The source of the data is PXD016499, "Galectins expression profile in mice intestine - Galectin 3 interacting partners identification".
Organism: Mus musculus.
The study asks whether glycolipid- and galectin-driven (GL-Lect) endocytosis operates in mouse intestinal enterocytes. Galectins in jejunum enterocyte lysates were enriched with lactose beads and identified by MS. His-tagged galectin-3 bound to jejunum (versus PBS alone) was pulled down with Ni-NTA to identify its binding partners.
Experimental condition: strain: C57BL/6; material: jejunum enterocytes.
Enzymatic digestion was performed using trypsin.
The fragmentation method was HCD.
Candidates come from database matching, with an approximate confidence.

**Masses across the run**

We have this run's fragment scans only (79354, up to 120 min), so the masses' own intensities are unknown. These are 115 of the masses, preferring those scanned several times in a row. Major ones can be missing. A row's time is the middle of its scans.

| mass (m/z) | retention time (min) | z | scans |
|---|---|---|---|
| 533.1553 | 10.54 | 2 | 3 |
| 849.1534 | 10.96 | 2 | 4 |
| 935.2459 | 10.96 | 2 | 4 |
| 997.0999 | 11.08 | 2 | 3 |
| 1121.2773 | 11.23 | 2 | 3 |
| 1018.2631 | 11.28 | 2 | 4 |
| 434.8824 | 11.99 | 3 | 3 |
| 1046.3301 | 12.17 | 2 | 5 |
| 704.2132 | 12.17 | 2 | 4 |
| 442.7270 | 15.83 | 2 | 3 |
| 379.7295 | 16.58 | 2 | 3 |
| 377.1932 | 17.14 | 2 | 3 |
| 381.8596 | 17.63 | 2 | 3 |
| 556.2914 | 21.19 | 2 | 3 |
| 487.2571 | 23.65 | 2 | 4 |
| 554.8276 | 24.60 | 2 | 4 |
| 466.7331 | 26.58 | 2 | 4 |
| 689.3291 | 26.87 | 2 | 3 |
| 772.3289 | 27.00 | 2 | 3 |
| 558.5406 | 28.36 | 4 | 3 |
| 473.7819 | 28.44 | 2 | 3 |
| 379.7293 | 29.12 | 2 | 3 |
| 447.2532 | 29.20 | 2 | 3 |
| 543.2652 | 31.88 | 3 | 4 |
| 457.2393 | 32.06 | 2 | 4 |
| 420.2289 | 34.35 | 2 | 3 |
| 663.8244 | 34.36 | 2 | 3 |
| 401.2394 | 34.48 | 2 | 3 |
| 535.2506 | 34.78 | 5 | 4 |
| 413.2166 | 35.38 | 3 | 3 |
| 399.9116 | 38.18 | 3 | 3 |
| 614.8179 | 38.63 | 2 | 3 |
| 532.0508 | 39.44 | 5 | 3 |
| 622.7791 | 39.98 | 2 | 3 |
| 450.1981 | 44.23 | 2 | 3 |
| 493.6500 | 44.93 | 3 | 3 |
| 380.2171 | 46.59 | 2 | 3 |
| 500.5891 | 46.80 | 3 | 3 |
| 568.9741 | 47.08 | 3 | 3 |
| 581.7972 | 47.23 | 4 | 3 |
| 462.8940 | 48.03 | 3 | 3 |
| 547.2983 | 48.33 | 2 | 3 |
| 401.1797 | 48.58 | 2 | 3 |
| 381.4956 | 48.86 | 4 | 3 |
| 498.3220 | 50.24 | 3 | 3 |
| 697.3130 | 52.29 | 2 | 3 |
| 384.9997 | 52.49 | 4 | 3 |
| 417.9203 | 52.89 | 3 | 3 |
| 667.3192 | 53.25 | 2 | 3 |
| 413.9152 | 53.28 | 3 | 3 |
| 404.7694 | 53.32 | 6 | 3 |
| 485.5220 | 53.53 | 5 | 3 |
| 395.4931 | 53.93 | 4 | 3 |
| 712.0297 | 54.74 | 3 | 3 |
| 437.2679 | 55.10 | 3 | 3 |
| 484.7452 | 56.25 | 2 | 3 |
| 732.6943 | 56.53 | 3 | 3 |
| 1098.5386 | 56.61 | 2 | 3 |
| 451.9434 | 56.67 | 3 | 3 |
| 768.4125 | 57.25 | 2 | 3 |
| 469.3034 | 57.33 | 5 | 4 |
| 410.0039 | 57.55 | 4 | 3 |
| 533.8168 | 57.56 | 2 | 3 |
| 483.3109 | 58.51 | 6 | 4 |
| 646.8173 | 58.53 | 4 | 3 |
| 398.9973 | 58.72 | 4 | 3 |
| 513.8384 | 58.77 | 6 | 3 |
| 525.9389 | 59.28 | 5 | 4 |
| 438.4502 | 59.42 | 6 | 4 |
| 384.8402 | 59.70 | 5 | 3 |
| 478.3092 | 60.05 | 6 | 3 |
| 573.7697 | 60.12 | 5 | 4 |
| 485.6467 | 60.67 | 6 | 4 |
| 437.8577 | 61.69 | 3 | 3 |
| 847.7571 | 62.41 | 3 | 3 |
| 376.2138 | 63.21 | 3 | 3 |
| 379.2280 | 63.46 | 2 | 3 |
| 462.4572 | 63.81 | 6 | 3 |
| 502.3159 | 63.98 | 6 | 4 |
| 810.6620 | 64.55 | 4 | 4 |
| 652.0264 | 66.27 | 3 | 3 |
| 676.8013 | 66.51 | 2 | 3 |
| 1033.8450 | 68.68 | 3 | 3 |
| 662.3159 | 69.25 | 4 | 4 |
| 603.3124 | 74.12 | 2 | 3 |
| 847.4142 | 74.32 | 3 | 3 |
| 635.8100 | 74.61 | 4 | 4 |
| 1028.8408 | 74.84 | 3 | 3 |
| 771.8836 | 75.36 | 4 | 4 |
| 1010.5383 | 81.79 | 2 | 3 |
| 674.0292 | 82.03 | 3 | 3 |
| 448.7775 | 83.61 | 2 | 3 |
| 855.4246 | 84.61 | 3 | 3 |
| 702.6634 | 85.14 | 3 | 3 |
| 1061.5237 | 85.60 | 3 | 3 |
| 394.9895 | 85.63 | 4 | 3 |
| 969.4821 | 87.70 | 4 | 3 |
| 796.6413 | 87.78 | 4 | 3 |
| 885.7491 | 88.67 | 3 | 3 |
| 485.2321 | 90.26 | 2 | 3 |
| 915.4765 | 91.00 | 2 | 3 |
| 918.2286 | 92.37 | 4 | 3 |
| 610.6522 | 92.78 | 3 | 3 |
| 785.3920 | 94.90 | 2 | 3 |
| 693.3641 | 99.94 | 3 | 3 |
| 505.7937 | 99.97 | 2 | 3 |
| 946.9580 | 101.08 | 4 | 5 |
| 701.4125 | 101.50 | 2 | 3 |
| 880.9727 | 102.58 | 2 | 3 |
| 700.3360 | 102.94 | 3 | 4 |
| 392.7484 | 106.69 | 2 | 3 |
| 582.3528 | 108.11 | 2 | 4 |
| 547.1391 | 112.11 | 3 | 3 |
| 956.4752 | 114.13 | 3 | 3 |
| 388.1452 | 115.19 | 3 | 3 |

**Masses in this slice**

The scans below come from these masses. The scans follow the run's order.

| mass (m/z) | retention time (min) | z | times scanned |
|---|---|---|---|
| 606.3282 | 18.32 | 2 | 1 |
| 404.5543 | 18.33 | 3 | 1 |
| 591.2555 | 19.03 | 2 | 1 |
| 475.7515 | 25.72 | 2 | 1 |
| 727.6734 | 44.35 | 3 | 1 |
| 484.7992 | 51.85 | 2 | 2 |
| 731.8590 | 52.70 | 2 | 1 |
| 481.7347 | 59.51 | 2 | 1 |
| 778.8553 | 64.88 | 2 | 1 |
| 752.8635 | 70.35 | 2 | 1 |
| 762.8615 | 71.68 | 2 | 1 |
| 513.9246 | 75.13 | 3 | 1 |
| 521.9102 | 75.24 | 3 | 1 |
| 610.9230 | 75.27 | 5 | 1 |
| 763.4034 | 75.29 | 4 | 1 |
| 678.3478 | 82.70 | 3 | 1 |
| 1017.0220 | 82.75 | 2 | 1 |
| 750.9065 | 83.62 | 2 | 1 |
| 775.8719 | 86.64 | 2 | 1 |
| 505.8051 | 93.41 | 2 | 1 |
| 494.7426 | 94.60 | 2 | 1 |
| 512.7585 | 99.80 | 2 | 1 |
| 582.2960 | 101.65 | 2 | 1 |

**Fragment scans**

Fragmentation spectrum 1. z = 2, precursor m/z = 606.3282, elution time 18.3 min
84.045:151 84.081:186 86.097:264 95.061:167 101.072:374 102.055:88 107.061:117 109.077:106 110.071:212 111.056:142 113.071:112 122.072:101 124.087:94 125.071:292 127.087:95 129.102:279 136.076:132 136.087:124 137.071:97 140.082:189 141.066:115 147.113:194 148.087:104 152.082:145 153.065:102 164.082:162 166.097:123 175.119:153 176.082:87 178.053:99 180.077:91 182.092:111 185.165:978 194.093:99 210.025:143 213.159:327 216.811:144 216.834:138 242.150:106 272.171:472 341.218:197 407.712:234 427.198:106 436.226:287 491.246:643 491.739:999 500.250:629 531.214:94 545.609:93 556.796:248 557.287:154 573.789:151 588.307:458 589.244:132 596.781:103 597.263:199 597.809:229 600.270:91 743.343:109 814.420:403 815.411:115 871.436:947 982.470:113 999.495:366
Candidate sequences:
1. VIQGPEGGGNRK [90%]
Annotation: 491.739 -> y_10-NH3 2+, 185.165 -> a_2, 871.436 -> y_9, 491.246 -> y_10-H2O 2+, 500.250 -> y_10 2+, 814.420 -> y_8, 101.072 -> immonium Q, 999.495 -> y_10, 213.159 -> b_2, 436.226 -> y_9 2+, 129.102 -> y_1-H2O, 86.097 -> immonium L/I, 556.796 -> y_11 2+, 407.712 -> y_8 2+, 597.809 -> precursor-NH3 2+, 341.218 -> b_3, 147.113 -> y_1, 84.081 -> immonium K-NH3, 84.045 -> immonium E-H2O, 982.470 -> y_10-NH3, 242.150 -> internal IQ, 102.055 -> immonium E

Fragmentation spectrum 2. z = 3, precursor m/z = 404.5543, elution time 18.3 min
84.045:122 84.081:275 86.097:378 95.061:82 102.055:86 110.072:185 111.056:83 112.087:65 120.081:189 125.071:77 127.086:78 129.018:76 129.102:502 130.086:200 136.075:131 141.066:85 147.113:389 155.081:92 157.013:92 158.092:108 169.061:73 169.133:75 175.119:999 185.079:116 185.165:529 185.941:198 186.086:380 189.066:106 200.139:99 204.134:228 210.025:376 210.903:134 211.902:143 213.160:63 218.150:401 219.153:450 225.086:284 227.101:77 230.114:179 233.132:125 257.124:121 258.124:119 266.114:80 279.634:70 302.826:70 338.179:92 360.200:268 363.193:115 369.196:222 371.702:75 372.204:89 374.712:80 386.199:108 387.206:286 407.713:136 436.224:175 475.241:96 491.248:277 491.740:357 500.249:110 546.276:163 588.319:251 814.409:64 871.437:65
Same neutral mass as scan 1, in a different charge state and at about the same time. Recurring here: that scan's b_2, y_1, y_8, y_8 2+, y_9, y_9 2+ and y_10 2+.
Candidate sequences:
1. VIQGPEGGGNRK [90%]
Annotation: 185.165 -> a_2, 129.102 -> y_1-H2O, 147.113 -> y_1, 86.097 -> immonium L/I, 491.740 -> y_10-NH3 2+, 491.248 -> y_10-H2O 2+, 84.081 -> immonium K-NH3, 588.319 -> y_6, 130.086 -> y_1-NH3, 436.224 -> y_9 2+, 407.713 -> y_8 2+, 84.045 -> immonium E-H2O, 500.249 -> y_10 2+, 102.055 -> immonium E, 871.437 -> y_9, 112.087 -> immonium R-NH3, 814.409 -> y_8, 213.160 -> b_2

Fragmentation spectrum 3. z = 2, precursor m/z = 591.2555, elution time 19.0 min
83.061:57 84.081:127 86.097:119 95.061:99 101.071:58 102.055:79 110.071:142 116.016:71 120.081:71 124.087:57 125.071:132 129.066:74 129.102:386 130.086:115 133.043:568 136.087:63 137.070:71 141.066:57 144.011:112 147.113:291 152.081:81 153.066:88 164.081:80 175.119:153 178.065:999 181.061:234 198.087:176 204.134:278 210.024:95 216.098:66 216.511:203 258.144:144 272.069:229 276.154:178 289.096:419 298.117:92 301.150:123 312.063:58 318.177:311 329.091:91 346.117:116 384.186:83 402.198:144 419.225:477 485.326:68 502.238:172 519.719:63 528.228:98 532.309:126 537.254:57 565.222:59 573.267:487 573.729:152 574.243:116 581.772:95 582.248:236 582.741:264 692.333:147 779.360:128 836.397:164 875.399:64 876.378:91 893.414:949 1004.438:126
Candidate sequences:
1. C[Carbamidomethyl]QGGSC[Carbamidomethyl]ITNGK [99%]
Annotation: 893.414 -> y_9, 133.043 -> a_1, 419.225 -> y_4, 289.096 -> b_2, 129.102 -> y_1-H2O, 318.177 -> y_3, 147.113 -> y_1, 204.134 -> y_2, 582.741 -> precursor-NH3 2+, 582.248 -> precursor-H2O 2+, 272.069 -> b_2-NH3, 198.087 -> internal TN-H2O, 502.238 -> y_10-H2O 2+, 836.397 -> y_8, 692.333 -> y_6, 402.198 -> y_4-NH3, 258.144 -> y_5-NH3 2+, 84.081 -> immonium K-NH3, 532.309 -> y_5, 1004.438 -> y_10-NH3, 301.150 -> y_3-NH3, 86.097 -> immonium L/I, 346.117 -> b_3, 130.086 -> y_1-NH3, 329.091 -> b_3-NH3, 216.098 -> internal TN, 875.399 -> y_9-H2O, 101.071 -> immonium Q

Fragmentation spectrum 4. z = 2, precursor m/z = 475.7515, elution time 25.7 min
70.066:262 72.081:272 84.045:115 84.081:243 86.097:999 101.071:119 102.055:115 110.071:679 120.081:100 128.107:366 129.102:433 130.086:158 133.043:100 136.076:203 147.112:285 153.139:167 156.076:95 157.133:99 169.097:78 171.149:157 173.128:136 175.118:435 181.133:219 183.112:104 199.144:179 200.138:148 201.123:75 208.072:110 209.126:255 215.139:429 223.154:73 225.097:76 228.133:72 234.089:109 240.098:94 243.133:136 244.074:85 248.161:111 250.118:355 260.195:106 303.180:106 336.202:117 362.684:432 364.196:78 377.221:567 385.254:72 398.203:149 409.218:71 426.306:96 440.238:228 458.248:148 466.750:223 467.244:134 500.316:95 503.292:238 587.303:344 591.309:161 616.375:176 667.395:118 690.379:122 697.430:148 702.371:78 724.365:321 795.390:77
Candidate sequences:
1. [Acetyl]-IAHFHQR [80%]
2. something else [20%]
Annotation: 86.097 -> immonium L/I, 110.071 -> immonium H, 175.118 -> y_1, 362.684 -> y_5 2+, 128.107 -> a_1, 587.303 -> y_4, 724.365 -> y_5, 209.126 -> b_2-H2O, 440.238 -> y_3, 466.750 -> precursor-H2O 2+, 199.144 -> a_2, 398.203 -> y_6 2+, 467.244 -> precursor-NH3 2+, 101.071 -> immonium Q, 336.202 -> a_3, 84.045 -> immonium Q-NH3, 303.180 -> y_2, 120.081 -> immonium F, 364.196 -> b_3, 795.390 -> y_6

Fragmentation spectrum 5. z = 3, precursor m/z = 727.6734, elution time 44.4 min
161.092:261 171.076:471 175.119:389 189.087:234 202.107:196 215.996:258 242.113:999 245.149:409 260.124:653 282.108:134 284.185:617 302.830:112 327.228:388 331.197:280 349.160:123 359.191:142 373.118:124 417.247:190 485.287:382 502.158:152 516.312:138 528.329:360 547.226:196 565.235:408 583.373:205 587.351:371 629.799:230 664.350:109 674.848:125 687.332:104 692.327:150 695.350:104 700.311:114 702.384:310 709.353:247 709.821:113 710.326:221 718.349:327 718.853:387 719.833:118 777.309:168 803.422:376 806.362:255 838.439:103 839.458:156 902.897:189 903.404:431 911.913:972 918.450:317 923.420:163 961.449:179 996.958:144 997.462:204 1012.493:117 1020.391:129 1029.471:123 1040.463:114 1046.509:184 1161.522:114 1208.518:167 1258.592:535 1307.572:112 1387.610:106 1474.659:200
Candidate sequences:
1. TSAVPNHSEPDQDTDAVLER [99%]
Annotation: 242.113 -> b_3-H2O, 911.913 -> y_16 2+, 260.124 -> b_3, 1258.592 -> y_11, 171.076 -> b_2-H2O, 903.404 -> y_16-NH3 2+, 565.235 -> internal PNHSE, 175.119 -> y_1, 803.422 -> y_7, 587.351 -> y_5, 918.450 -> y_8, 702.384 -> y_6, 331.197 -> a_4, 161.092 -> a_2, 806.362 -> y_14 2+, 189.087 -> b_2, 629.799 -> y_11 2+, 997.462 -> y_18 2+ 13C, 1474.659 -> y_13, 417.247 -> y_3, 902.897 -> y_16-H2O 2+, 1046.509 -> y_9, 961.449 -> y_17 2+, 923.420 -> b_9, 996.958 -> y_18 2+, 359.191 -> b_4, 516.312 -> y_4, 349.160 -> internal PNH, 1029.471 -> y_9-NH3, 1161.522 -> y_10, 1387.610 -> y_12

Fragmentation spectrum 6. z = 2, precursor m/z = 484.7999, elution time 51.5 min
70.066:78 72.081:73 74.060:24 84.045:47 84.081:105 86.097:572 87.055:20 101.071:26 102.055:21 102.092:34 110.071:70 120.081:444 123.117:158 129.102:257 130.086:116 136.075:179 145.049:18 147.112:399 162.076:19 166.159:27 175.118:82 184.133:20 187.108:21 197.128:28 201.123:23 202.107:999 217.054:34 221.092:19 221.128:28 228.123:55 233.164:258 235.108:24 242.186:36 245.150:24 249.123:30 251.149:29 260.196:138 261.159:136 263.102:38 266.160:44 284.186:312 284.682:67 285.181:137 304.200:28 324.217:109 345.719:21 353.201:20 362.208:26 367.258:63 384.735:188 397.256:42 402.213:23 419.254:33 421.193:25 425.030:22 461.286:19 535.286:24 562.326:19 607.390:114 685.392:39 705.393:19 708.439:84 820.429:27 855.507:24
Candidate sequences:
1. IFTPLLHK [95%]
Annotation: 86.097 -> immonium L/I, 120.081 -> immonium F, 147.112 -> y_1, 233.164 -> a_2, 129.102 -> y_1-H2O, 261.159 -> b_2, 130.086 -> y_1-NH3, 607.390 -> y_5, 84.081 -> immonium K-NH3, 708.439 -> y_6, 70.066 -> immonium P, 110.071 -> immonium H, 266.160 -> y_2-H2O, 397.256 -> y_3, 419.254 -> y_7-H2O 2+, 304.200 -> y_5 2+, 362.208 -> b_3, 855.507 -> y_7, 74.060 -> immonium T, 345.719 -> y_6-H2O 2+, 461.286 -> internal PLLH

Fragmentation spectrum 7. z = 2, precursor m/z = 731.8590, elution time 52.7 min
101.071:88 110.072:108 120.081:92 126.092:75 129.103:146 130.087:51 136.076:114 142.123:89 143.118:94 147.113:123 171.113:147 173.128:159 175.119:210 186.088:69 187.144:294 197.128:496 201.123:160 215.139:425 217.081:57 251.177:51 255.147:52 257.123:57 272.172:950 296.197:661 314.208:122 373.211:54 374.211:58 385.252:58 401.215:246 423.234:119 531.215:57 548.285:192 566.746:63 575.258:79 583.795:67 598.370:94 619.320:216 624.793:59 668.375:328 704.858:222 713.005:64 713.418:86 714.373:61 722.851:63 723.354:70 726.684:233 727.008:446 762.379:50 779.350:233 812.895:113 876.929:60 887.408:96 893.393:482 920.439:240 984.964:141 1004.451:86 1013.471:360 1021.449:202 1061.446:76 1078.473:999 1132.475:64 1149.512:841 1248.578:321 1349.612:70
Candidate sequences:
1. ITVAGQNC[Carbamidomethyl]AFEPR [99%]
Annotation: 1078.473 -> y_9, 272.172 -> y_2, 1149.512 -> y_10, 296.197 -> b_3-H2O, 197.128 -> b_2-H2O, 893.393 -> y_7, 215.139 -> b_2, 1248.578 -> y_11, 187.144 -> a_2, 401.215 -> y_3, 779.350 -> y_6, 619.320 -> y_5, 175.119 -> y_1, 1021.449 -> y_8, 548.285 -> y_4, 201.123 -> internal TV, 173.128 -> internal TV-CO, 171.113 -> internal VA, 314.208 -> b_3, 143.118 -> internal VA-CO, 120.081 -> immonium F, 101.071 -> immonium Q, 575.258 -> y_10 2+, 1061.446 -> y_9-NH3, 723.354 -> precursor-H2O 2+ 13C, 186.088 -> internal GQ, 1132.475 -> y_10-NH3, 722.851 -> precursor-H2O 2+, 566.746 -> y_10-NH3 2+, 624.793 -> y_11 2+, 257.123 -> internal AGQ, 255.147 -> y_2-NH3

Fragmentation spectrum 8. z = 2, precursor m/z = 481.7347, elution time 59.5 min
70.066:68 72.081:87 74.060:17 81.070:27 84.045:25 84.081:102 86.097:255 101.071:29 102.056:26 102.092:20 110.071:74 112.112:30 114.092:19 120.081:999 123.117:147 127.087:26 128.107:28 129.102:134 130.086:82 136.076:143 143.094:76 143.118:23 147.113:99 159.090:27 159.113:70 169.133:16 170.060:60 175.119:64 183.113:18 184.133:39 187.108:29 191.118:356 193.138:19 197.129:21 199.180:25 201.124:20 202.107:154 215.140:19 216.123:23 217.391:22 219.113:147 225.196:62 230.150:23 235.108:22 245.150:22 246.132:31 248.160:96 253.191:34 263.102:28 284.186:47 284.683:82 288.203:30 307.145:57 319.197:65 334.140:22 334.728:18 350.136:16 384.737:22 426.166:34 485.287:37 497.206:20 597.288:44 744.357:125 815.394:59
Candidate sequences:
1. FAFDYATK [99%]
Annotation: 120.081 -> immonium F, 191.118 -> a_2, 219.113 -> b_2, 136.076 -> immonium Y, 129.102 -> y_1-H2O, 744.357 -> y_6, 84.081 -> immonium K-NH3, 147.113 -> y_1, 248.160 -> y_2, 130.086 -> y_1-NH3, 319.197 -> y_3, 815.394 -> y_7, 597.288 -> y_5, 426.166 -> internal FDY, 263.102 -> internal FD, 230.150 -> y_2-H2O, 334.140 -> internal AFD, 235.108 -> internal YA, 497.206 -> internal AFDY, 74.060 -> immonium T, 350.136 -> internal DYA

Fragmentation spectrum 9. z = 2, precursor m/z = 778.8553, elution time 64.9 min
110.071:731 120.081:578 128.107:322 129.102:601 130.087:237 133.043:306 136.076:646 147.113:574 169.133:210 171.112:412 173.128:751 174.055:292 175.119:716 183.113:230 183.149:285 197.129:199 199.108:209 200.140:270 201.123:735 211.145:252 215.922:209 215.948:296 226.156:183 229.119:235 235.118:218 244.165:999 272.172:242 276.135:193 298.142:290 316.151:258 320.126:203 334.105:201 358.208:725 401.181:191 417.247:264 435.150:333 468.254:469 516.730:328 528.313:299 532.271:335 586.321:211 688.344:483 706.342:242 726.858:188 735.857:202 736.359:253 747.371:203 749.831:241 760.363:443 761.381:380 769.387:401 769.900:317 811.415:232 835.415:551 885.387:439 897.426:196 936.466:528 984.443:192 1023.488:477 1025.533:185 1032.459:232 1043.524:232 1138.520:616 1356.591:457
Candidate sequences:
1. VTW[Dioxidation]DSTFC[Carbamidomethyl]AVNPK [90%]
Annotation: 244.165 -> y_2, 173.128 -> a_2, 201.123 -> b_2, 358.208 -> y_3, 1138.520 -> y_10, 129.102 -> y_1-H2O, 120.081 -> immonium F, 147.113 -> y_1, 835.415 -> y_7, 936.466 -> y_8, 688.344 -> y_6, 1023.488 -> y_9, 1356.591 -> y_11, 435.150 -> internal TW[Dioxidation]D, 133.043 -> immonium C(cam), 528.313 -> y_5, 130.087 -> y_1-NH3, 183.113 -> b_2-H2O, 401.181 -> b_3-H2O, 226.156 -> y_2-H2O

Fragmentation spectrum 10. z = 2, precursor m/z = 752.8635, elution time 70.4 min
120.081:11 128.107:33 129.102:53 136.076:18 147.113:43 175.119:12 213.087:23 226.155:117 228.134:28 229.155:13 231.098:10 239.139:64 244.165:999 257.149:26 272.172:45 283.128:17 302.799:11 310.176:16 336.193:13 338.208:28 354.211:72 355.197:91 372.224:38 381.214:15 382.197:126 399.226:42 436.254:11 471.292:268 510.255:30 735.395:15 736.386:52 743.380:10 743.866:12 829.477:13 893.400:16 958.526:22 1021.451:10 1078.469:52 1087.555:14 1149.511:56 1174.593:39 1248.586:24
Compared with scan 7, the neutral mass is about 42.01 Da heavier. The peaks in common include scan 7's y_1, y_2, y_7, y_8, y_9, y_10 and y_11. Moved by the same mass: scan 7's b_2 to 257.149.
Candidate sequences:
1. [Acetyl]-ITVAGQNC[Carbamidomethyl]AFEPR [85%]
2. something else [15%]
Annotation: 239.139 -> b_2-H2O, 1149.511 -> y_10, 1078.469 -> y_9, 272.172 -> y_2, 128.107 -> a_1, 338.208 -> b_3-H2O, 257.149 -> b_2, 1248.586 -> y_11, 893.400 -> y_7, 229.155 -> a_2, 175.119 -> y_1, 743.866 -> precursor-H2O 2+, 120.081 -> immonium F, 1021.451 -> y_8

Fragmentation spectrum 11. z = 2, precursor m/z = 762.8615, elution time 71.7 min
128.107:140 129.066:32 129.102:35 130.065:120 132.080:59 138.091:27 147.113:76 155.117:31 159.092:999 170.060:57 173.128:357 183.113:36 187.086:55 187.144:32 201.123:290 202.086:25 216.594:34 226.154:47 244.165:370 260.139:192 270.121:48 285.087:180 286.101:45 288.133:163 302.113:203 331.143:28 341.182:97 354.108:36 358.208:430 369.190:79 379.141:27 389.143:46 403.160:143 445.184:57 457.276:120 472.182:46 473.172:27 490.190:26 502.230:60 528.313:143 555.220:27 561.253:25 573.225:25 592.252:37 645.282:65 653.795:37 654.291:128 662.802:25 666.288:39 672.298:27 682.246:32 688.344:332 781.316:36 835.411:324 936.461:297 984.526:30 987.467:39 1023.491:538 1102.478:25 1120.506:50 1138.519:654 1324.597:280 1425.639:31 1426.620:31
Relative to scan 9, the neutral mass is about 31.99 Da lighter. Shared peaks include scan 9's y_2, y_3, y_5, y_6, y_7, y_8, y_9 and y_10. Moved by the same mass: scan 9's y_11 to 1324.597.
Candidate sequences:
1. VTWDSTFC[Carbamidomethyl]AVNPK [99%]
Annotation: 159.092 -> immonium W, 1138.519 -> y_10, 1023.491 -> y_9, 358.208 -> y_3, 244.165 -> y_2, 173.128 -> a_2, 688.344 -> y_6, 835.411 -> y_7, 936.461 -> y_8, 201.123 -> b_2, 1324.597 -> y_11, 302.113 -> internal WD, 260.139 -> internal TW-CO, 288.133 -> internal TW, 403.160 -> internal TWD, 528.313 -> y_5, 654.291 -> y_11-NH3 2+, 457.276 -> y_4, 341.182 -> y_3-NH3, 369.190 -> b_3-H2O, 147.113 -> y_1, 502.230 -> b_4, 445.184 -> internal C[Carbamidomethyl]AVN, 1120.506 -> y_10-H2O, 270.121 -> internal TW-H2O, 226.154 -> y_2-H2O, 389.143 -> internal WDS, 653.795 -> y_11-H2O 2+, 183.113 -> b_2-H2O, 129.102 -> y_1-H2O, 1425.639 -> y_12, 331.143 -> internal C[Carbamidomethyl]AV, 672.298 -> b_6-H2O, 379.141 -> internal FC[Carbamidomethyl]A, 490.190 -> internal TWDS, 561.253 -> y_10-NH3 2+, 662.802 -> y_11 2+

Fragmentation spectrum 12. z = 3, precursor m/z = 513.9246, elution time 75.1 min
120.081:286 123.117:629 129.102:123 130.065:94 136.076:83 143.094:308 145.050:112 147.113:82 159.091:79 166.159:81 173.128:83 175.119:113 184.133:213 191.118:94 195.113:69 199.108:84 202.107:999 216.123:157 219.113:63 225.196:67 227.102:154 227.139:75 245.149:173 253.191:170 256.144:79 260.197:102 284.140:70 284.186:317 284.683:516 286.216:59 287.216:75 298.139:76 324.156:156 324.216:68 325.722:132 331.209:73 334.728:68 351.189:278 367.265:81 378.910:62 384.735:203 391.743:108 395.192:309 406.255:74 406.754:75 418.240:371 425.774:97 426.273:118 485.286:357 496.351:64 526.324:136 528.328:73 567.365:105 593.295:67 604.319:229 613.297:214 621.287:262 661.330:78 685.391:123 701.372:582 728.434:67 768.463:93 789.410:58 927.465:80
Candidate sequences:
1. FAPPEAPEPWSGVR [99%]
Annotation: 701.372 -> y_6, 418.240 -> y_4, 395.192 -> internal APPE, 120.081 -> immonium F, 351.189 -> y_6 2+, 621.287 -> internal PPEAPE, 604.319 -> y_5, 613.297 -> b_6, 324.156 -> internal PPE, 175.119 -> y_1, 191.118 -> a_2, 927.465 -> y_8, 159.091 -> immonium W, 661.330 -> y_12 2+, 298.139 -> internal PEA, 331.209 -> y_3, 219.113 -> b_2

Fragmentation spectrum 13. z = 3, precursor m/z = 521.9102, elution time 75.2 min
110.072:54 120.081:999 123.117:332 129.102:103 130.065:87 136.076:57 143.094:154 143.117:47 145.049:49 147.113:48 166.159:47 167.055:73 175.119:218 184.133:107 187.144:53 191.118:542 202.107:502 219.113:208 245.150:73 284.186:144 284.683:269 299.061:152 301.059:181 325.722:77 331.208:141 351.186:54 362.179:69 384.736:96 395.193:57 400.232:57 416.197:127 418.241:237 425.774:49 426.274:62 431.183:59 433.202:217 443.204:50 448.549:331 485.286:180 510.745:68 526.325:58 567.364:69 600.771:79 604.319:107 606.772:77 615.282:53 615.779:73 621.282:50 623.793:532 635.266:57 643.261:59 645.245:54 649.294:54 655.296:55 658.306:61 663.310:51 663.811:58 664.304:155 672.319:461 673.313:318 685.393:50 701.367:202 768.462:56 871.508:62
Candidate sequences:
1. FAPPEAPEPWSGVR and an aluminium ion in place of three protons (+23.958 Da), position not fixed by the fragments [40%]
2. something else [60%]
Annotation: 120.081 -> immonium F, 191.118 -> a_2, 673.313 -> y_12 2+, 418.241 -> y_4, 175.119 -> y_1, 219.113 -> b_2, 701.367 -> y_6, 664.304 -> y_12-H2O 2+, 331.208 -> y_3, 604.319 -> y_5, 615.779 -> y_11-H2O 2+, 395.193 -> internal APPE, 400.232 -> y_4-H2O, 351.186 -> y_6 2+, 645.245 -> internal PPEAPE[Cation:Al]

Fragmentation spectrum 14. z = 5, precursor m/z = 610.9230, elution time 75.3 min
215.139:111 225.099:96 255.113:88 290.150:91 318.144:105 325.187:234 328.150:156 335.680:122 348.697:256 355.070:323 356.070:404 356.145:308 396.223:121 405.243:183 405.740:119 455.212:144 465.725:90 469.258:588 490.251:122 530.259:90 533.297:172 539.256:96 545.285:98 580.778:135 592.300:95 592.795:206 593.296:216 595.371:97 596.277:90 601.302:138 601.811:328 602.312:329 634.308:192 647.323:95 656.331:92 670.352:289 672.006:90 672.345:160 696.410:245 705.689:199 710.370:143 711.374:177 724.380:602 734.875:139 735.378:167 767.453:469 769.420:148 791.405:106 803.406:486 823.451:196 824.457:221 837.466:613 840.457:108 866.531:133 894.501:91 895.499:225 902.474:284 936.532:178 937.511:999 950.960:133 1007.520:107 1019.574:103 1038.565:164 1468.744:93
Candidate sequences:
1. LLSHC[Carbamidomethyl]LLVTLASHHPADFTPAVHASLDK [90%]
Annotation: 937.511 -> y_9, 837.466 -> b_7, 724.380 -> b_6, 469.258 -> y_9 2+, 803.406 -> y_15 2+, 670.352 -> y_6, 705.689 -> y_20 3+, 634.308 -> y_18 3+, 936.532 -> b_8, 533.297 -> y_5, 735.378 -> y_14 2+ 13C, 1038.565 -> y_10, 672.345 -> y_19 3+ 13C, 769.420 -> y_7, 734.875 -> y_14 2+, 950.960 -> y_18 2+, 490.251 -> y_14 3+, 335.680 -> y_6 2+, 215.139 -> internal TL, 840.457 -> y_8, 1019.574 -> b_9-H2O, 225.099 -> internal SH, 1468.744 -> y_14, 672.006 -> y_19 3+

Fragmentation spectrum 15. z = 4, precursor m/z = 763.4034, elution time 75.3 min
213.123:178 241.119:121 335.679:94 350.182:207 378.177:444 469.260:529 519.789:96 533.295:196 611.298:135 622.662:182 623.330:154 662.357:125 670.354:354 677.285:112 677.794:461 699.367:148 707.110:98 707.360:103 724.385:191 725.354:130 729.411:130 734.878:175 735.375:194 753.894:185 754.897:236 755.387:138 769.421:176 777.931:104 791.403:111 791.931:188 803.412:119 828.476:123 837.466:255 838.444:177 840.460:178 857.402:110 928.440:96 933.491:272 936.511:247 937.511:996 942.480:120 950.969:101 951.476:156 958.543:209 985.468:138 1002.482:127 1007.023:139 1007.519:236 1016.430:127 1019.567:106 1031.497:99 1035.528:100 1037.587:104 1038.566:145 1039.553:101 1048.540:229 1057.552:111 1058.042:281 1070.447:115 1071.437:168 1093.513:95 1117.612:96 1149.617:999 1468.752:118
Same neutral mass as scan 14, at another charge and at about the same time. Recurring here: that scan's y_8, y_9, y_9 2+, y_10, y_14, y_14 2+, y_15 2+ and y_18 2+.
Candidate sequences:
1. LLSHC[Carbamidomethyl]LLVTLASHHPADFTPAVHASLDK [99%]
Annotation: 937.511 -> y_9, 469.260 -> y_9 2+, 670.354 -> y_6, 1058.042 -> y_20 2+, 933.491 -> b_17 2+, 837.466 -> b_7, 1007.519 -> y_19 2+, 1048.540 -> b_19-H2O 2+, 533.295 -> y_5, 735.375 -> y_14 2+ 13C, 724.385 -> b_6, 791.931 -> b_14 2+, 622.662 -> b_17 3+, 840.460 -> y_8, 769.421 -> y_7, 734.878 -> y_14 2+, 951.476 -> y_18 2+ 13C, 1038.566 -> y_10, 1007.023 -> b_18 2+, 611.298 -> b_5, 803.412 -> y_15 2+, 1468.752 -> y_14, 1057.552 -> b_19 2+, 1019.567 -> b_9-H2O, 1037.587 -> b_9, 950.969 -> y_18 2+, 519.789 -> y_10 2+, 335.679 -> y_6 2+

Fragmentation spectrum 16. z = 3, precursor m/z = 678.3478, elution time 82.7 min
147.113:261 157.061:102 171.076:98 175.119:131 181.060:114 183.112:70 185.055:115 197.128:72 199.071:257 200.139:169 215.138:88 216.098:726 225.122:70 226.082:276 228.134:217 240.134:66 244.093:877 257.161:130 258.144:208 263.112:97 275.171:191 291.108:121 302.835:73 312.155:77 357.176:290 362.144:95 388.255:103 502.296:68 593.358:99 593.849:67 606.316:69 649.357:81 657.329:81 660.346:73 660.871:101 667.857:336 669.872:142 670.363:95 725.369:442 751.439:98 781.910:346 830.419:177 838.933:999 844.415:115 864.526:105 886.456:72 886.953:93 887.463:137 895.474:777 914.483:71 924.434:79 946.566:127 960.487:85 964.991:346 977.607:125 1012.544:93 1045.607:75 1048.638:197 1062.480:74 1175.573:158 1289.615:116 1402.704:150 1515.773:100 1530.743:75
Candidate sequences:
1. NEINIDTLARDEFNLQK [99%]
Annotation: 838.933 -> y_14 2+, 244.093 -> b_2, 895.474 -> y_15 2+, 216.098 -> a_2, 725.369 -> y_12 2+, 781.910 -> y_13 2+, 667.857 -> y_11 2+, 357.176 -> b_3, 226.082 -> b_2-H2O, 147.113 -> y_1, 228.134 -> internal IN, 258.144 -> y_2-NH3, 275.171 -> y_2, 830.419 -> y_14-NH3 2+, 200.139 -> internal IN-CO, 887.463 -> y_15-NH3 2+ 13C, 257.161 -> y_2-H2O, 388.255 -> y_3, 886.953 -> y_15-NH3 2+, 215.138 -> internal TL, 197.128 -> internal TL-H2O, 502.296 -> y_4

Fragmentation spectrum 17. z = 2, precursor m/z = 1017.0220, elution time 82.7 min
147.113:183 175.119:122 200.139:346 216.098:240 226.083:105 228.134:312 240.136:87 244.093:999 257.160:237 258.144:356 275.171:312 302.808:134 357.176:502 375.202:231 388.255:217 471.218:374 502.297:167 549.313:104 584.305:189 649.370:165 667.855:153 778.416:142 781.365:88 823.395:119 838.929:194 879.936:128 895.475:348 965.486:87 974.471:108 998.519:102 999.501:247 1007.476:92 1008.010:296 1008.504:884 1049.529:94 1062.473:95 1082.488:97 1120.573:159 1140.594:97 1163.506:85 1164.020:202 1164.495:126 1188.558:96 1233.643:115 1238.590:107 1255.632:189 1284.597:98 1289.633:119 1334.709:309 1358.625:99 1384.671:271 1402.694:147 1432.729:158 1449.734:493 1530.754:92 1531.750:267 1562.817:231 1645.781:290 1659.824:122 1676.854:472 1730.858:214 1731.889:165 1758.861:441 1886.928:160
Same neutral mass as scan 16, in a different charge state and at about the same time. The peaks in common include scan 16's b_3, y_1, y_2, y_3, y_4, y_11 2+, y_14 2+ and y_15 2+.
Candidate sequences:
1. NEINIDTLARDEFNLQK [99%]
Annotation: 244.093 -> b_2, 1008.504 -> precursor-NH3 2+, 357.176 -> b_3, 1449.734 -> y_12, 1676.854 -> y_14, 1758.861 -> b_15, 471.218 -> b_4, 258.144 -> y_2-NH3, 895.475 -> y_15 2+, 200.139 -> internal IN-CO, 275.171 -> y_2, 228.134 -> internal IN, 1334.709 -> y_11, 1008.010 -> precursor-H2O 2+, 1645.781 -> b_14, 1384.671 -> b_12, 1531.750 -> b_13, 216.098 -> a_2, 257.160 -> y_2-H2O, 1562.817 -> y_13, 375.202 -> internal FNL, 388.255 -> y_3, 838.929 -> y_14 2+, 1255.632 -> b_11, 584.305 -> b_5, 147.113 -> y_1, 502.297 -> y_4, 649.370 -> y_5, 1886.928 -> b_16, 1120.573 -> y_9, 667.855 -> y_11 2+, 778.416 -> y_6, 879.936 -> b_15 2+, 1659.824 -> y_14-NH3, 823.395 -> b_14 2+, 1233.643 -> y_10, 1238.590 -> b_11-NH3, 226.083 -> b_2-H2O, 1140.594 -> b_10, 1049.529 -> y_8

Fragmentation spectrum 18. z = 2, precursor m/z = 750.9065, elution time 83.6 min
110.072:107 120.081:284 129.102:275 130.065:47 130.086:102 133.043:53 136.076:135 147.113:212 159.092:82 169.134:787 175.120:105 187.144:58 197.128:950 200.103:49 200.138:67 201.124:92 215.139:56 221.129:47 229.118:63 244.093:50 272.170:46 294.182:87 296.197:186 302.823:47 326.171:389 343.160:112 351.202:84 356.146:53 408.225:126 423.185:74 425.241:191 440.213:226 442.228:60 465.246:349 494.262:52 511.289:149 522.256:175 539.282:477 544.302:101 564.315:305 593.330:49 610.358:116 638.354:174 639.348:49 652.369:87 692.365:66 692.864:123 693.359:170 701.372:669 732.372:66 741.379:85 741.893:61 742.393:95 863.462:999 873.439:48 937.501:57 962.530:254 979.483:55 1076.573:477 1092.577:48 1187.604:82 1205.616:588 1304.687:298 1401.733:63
Candidate sequences:
1. VPVENVLGEVGGGFK [99%]
Annotation: 863.462 -> y_9, 197.128 -> b_2, 169.134 -> a_2, 701.372 -> y_14 2+, 1205.616 -> y_12, 539.282 -> b_5, 1076.573 -> y_11, 326.171 -> internal PVE, 465.246 -> y_5, 564.315 -> y_6, 1304.687 -> y_13, 120.081 -> immonium F, 129.102 -> y_1-H2O, 962.530 -> y_10, 440.213 -> internal PVEN, 147.113 -> y_1, 425.241 -> b_4, 296.197 -> b_3, 522.256 -> b_5-NH3, 638.354 -> b_6, 693.359 -> y_7, 511.289 -> a_5, 408.225 -> y_4, 692.864 -> y_14-NH3 2+, 610.358 -> a_6, 343.160 -> internal VEN, 130.086 -> y_1-NH3, 742.393 -> precursor-NH3 2+, 201.124 -> internal VE-CO, 294.182 -> y_2, 652.369 -> internal PVENVL, 351.202 -> y_3, 1187.604 -> y_12-H2O, 732.372 -> y_8-H2O, 692.365 -> y_14-H2O 2+, 1401.733 -> y_14, 229.118 -> internal VE, 442.228 -> internal VENV, 937.501 -> b_9, 244.093 -> internal EN

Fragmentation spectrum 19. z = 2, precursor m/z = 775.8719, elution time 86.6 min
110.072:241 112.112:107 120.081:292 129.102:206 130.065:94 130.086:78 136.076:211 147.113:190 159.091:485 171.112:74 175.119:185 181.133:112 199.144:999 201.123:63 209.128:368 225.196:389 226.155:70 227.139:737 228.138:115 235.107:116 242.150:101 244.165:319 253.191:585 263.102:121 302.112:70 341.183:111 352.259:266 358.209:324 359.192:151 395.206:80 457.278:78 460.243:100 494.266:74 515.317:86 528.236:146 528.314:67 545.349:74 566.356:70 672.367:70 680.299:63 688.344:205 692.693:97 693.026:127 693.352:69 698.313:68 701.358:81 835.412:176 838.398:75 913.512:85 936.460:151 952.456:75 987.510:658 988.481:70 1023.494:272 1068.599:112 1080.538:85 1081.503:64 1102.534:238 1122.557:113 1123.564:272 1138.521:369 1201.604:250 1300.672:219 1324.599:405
Compared with scan 11, the neutral mass is about 26.02 Da heavier. The peaks in common include scan 11's y_4, y_5, y_6, y_7, y_8, y_9, y_10 and y_11. Moved by the same mass: scan 11's b_2 to 227.139.
Candidate sequences:
1. [Delta:H(2)C(2)]-VTWDSTFC[Carbamidomethyl]AVNPK [85%]
2. something else [15%]
Annotation: 199.144 -> a_2, 227.139 -> b_2, 159.091 -> immonium W, 1324.599 -> y_11, 1138.521 -> y_10, 209.128 -> b_2-H2O, 358.209 -> y_3, 244.165 -> y_2, 120.081 -> immonium F, 1023.494 -> y_9, 129.102 -> y_1-H2O, 688.344 -> y_6, 147.113 -> y_1, 835.412 -> y_7, 936.460 -> y_8, 341.183 -> y_3-NH3, 395.206 -> b_3-H2O, 457.278 -> y_4, 130.086 -> y_1-NH3, 171.112 -> internal AV, 226.155 -> y_2-H2O, 302.112 -> internal WD, 698.313 -> b_6-H2O, 528.314 -> y_5

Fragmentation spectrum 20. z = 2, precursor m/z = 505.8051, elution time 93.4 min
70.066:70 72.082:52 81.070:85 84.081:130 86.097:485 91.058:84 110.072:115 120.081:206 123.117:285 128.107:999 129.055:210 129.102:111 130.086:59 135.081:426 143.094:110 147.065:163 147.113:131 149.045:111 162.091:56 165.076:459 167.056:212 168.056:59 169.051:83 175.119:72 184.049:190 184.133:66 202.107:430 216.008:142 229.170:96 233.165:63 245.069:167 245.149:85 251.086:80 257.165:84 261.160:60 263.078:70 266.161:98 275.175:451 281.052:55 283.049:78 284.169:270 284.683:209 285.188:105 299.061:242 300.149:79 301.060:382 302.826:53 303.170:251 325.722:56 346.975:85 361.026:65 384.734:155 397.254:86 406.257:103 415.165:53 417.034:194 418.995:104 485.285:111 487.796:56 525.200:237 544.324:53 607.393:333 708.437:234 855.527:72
Against scan 6, the neutral mass is about 42.01 Da heavier. Shared peaks include that scan's y_1, y_3, y_5 and y_6. Shifted by that mass: that scan's b_2 to 303.170.
Candidate sequences:
1. [Acetyl]-IFTPLLHK [75%]
2. something else [25%]
Annotation: 128.107 -> a_1, 86.097 -> immonium L/I, 275.175 -> a_2, 607.393 -> y_5, 284.169 -> y_2, 303.170 -> b_2, 708.437 -> y_6, 120.081 -> immonium F, 147.113 -> y_1, 84.081 -> immonium K-NH3, 110.072 -> immonium H, 129.102 -> y_1-H2O, 266.161 -> y_2-H2O, 397.254 -> y_3, 70.066 -> immonium P, 130.086 -> y_1-NH3

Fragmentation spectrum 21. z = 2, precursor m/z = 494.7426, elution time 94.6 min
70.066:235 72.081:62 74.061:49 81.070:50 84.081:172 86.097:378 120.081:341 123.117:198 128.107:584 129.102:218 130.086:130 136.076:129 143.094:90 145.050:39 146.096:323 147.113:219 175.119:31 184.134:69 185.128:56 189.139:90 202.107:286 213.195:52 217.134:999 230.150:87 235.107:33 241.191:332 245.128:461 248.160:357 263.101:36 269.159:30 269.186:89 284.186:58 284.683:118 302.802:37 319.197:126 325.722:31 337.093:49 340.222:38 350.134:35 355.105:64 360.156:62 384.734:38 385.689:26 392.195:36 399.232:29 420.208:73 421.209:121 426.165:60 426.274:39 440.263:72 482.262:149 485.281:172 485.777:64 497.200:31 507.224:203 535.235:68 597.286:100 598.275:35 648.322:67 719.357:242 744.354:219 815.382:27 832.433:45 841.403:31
Candidate sequences: no reliable match

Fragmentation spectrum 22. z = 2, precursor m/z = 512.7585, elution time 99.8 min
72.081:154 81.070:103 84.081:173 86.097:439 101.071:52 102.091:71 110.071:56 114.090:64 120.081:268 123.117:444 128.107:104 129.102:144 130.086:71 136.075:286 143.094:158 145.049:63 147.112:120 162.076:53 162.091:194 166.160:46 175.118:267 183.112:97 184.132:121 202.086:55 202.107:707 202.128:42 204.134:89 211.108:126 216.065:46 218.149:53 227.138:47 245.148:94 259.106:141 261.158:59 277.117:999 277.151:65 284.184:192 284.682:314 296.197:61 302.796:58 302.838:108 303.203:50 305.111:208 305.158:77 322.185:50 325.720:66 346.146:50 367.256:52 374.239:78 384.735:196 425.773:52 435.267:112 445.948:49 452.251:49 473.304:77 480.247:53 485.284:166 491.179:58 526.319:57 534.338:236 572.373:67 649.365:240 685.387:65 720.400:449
Candidate sequences:
1. [Delta:H(2)C(2)]-DYADVLFR [80%]
2. something else [20%]
Annotation: 277.117 -> a_2, 720.400 -> y_6, 86.097 -> immonium L/I, 136.075 -> immonium Y, 120.081 -> immonium F, 175.118 -> y_1, 649.365 -> y_5, 534.338 -> y_4, 305.111 -> b_2, 72.081 -> immonium V, 435.267 -> y_3, 305.158 -> y_2-NH3, 261.158 -> internal LF, 491.179 -> b_4, 322.185 -> y_2

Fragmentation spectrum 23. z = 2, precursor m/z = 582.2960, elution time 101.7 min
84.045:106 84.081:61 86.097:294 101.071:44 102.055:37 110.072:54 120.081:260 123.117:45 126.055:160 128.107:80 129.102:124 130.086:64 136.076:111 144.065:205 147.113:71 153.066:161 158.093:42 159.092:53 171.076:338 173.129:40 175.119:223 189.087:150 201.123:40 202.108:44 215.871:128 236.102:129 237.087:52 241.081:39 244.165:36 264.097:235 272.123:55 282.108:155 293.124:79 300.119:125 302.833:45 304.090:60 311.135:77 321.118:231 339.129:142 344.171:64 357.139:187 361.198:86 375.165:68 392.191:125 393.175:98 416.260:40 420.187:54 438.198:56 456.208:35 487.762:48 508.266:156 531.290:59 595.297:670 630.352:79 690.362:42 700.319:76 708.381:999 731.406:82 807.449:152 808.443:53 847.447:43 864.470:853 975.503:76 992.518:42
Candidate sequences:
1. [Acetyl]-EQGVLSFWR [85%]
2. something else [15%]
Annotation: 708.381 -> y_5, 864.470 -> y_7, 595.297 -> y_4, 86.097 -> immonium L/I, 120.081 -> immonium F, 175.119 -> y_1, 144.065 -> a_1, 357.139 -> b_3, 508.266 -> y_3, 282.108 -> b_2-H2O, 807.449 -> y_6, 339.129 -> b_3-H2O, 300.119 -> b_2, 84.045 -> immonium E-H2O, 361.198 -> y_2, 975.503 -> y_8-NH3, 344.171 -> y_2-NH3, 438.198 -> b_4-H2O, 272.123 -> a_2, 159.092 -> immonium W, 487.762 -> y_8-H2O 2+, 101.071 -> immonium Q, 847.447 -> y_7-NH3, 158.093 -> y_1-NH3, 173.129 -> internal LS-CO, 201.123 -> internal LS, 102.055 -> immonium E, 456.208 -> b_4

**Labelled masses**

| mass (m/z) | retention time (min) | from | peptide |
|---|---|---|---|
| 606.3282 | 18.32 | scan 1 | VIQGPEGGGNRK |
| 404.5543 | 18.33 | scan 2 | VIQGPEGGGNRK |
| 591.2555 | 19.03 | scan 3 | C[Carbamidomethyl]QGGSC[Carbamidomethyl]ITNGK |
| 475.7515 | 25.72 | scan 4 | [Acetyl]-IAHFHQR (uncertain) |
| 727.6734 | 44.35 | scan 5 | TSAVPNHSEPDQDTDAVLER |
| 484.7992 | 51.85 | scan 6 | IFTPLLHK |
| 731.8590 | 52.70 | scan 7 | ITVAGQNC[Carbamidomethyl]AFEPR |
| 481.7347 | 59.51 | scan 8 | FAFDYATK |
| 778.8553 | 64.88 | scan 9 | VTW[Dioxidation]DSTFC[Carbamidomethyl]AVNPK |
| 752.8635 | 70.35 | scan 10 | [Acetyl]-ITVAGQNC[Carbamidomethyl]AFEPR |
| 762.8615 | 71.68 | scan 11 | VTWDSTFC[Carbamidomethyl]AVNPK |
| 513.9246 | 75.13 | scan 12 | FAPPEAPEPWSGVR |
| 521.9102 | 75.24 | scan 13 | FAPPEAPEPWSGVR with an aluminium ion in place of three protons (+23.958 Da) (unlocalised) (only a guess) |
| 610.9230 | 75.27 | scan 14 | LLSHC[Carbamidomethyl]LLVTLASHHPADFTPAVHASLDK |
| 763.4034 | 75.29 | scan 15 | LLSHC[Carbamidomethyl]LLVTLASHHPADFTPAVHASLDK |
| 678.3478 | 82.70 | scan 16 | NEINIDTLARDEFNLQK |
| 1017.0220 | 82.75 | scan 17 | NEINIDTLARDEFNLQK |
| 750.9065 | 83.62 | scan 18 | VPVENVLGEVGGGFK |
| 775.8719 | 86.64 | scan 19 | [Delta:H(2)C(2)]-VTWDSTFC[Carbamidomethyl]AVNPK |
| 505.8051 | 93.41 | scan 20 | [Acetyl]-IFTPLLHK (uncertain) |
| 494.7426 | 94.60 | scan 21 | unlabelled |
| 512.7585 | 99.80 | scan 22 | [Delta:H(2)C(2)]-DYADVLFR (uncertain) |
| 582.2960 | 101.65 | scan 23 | [Acetyl]-EQGVLSFWR |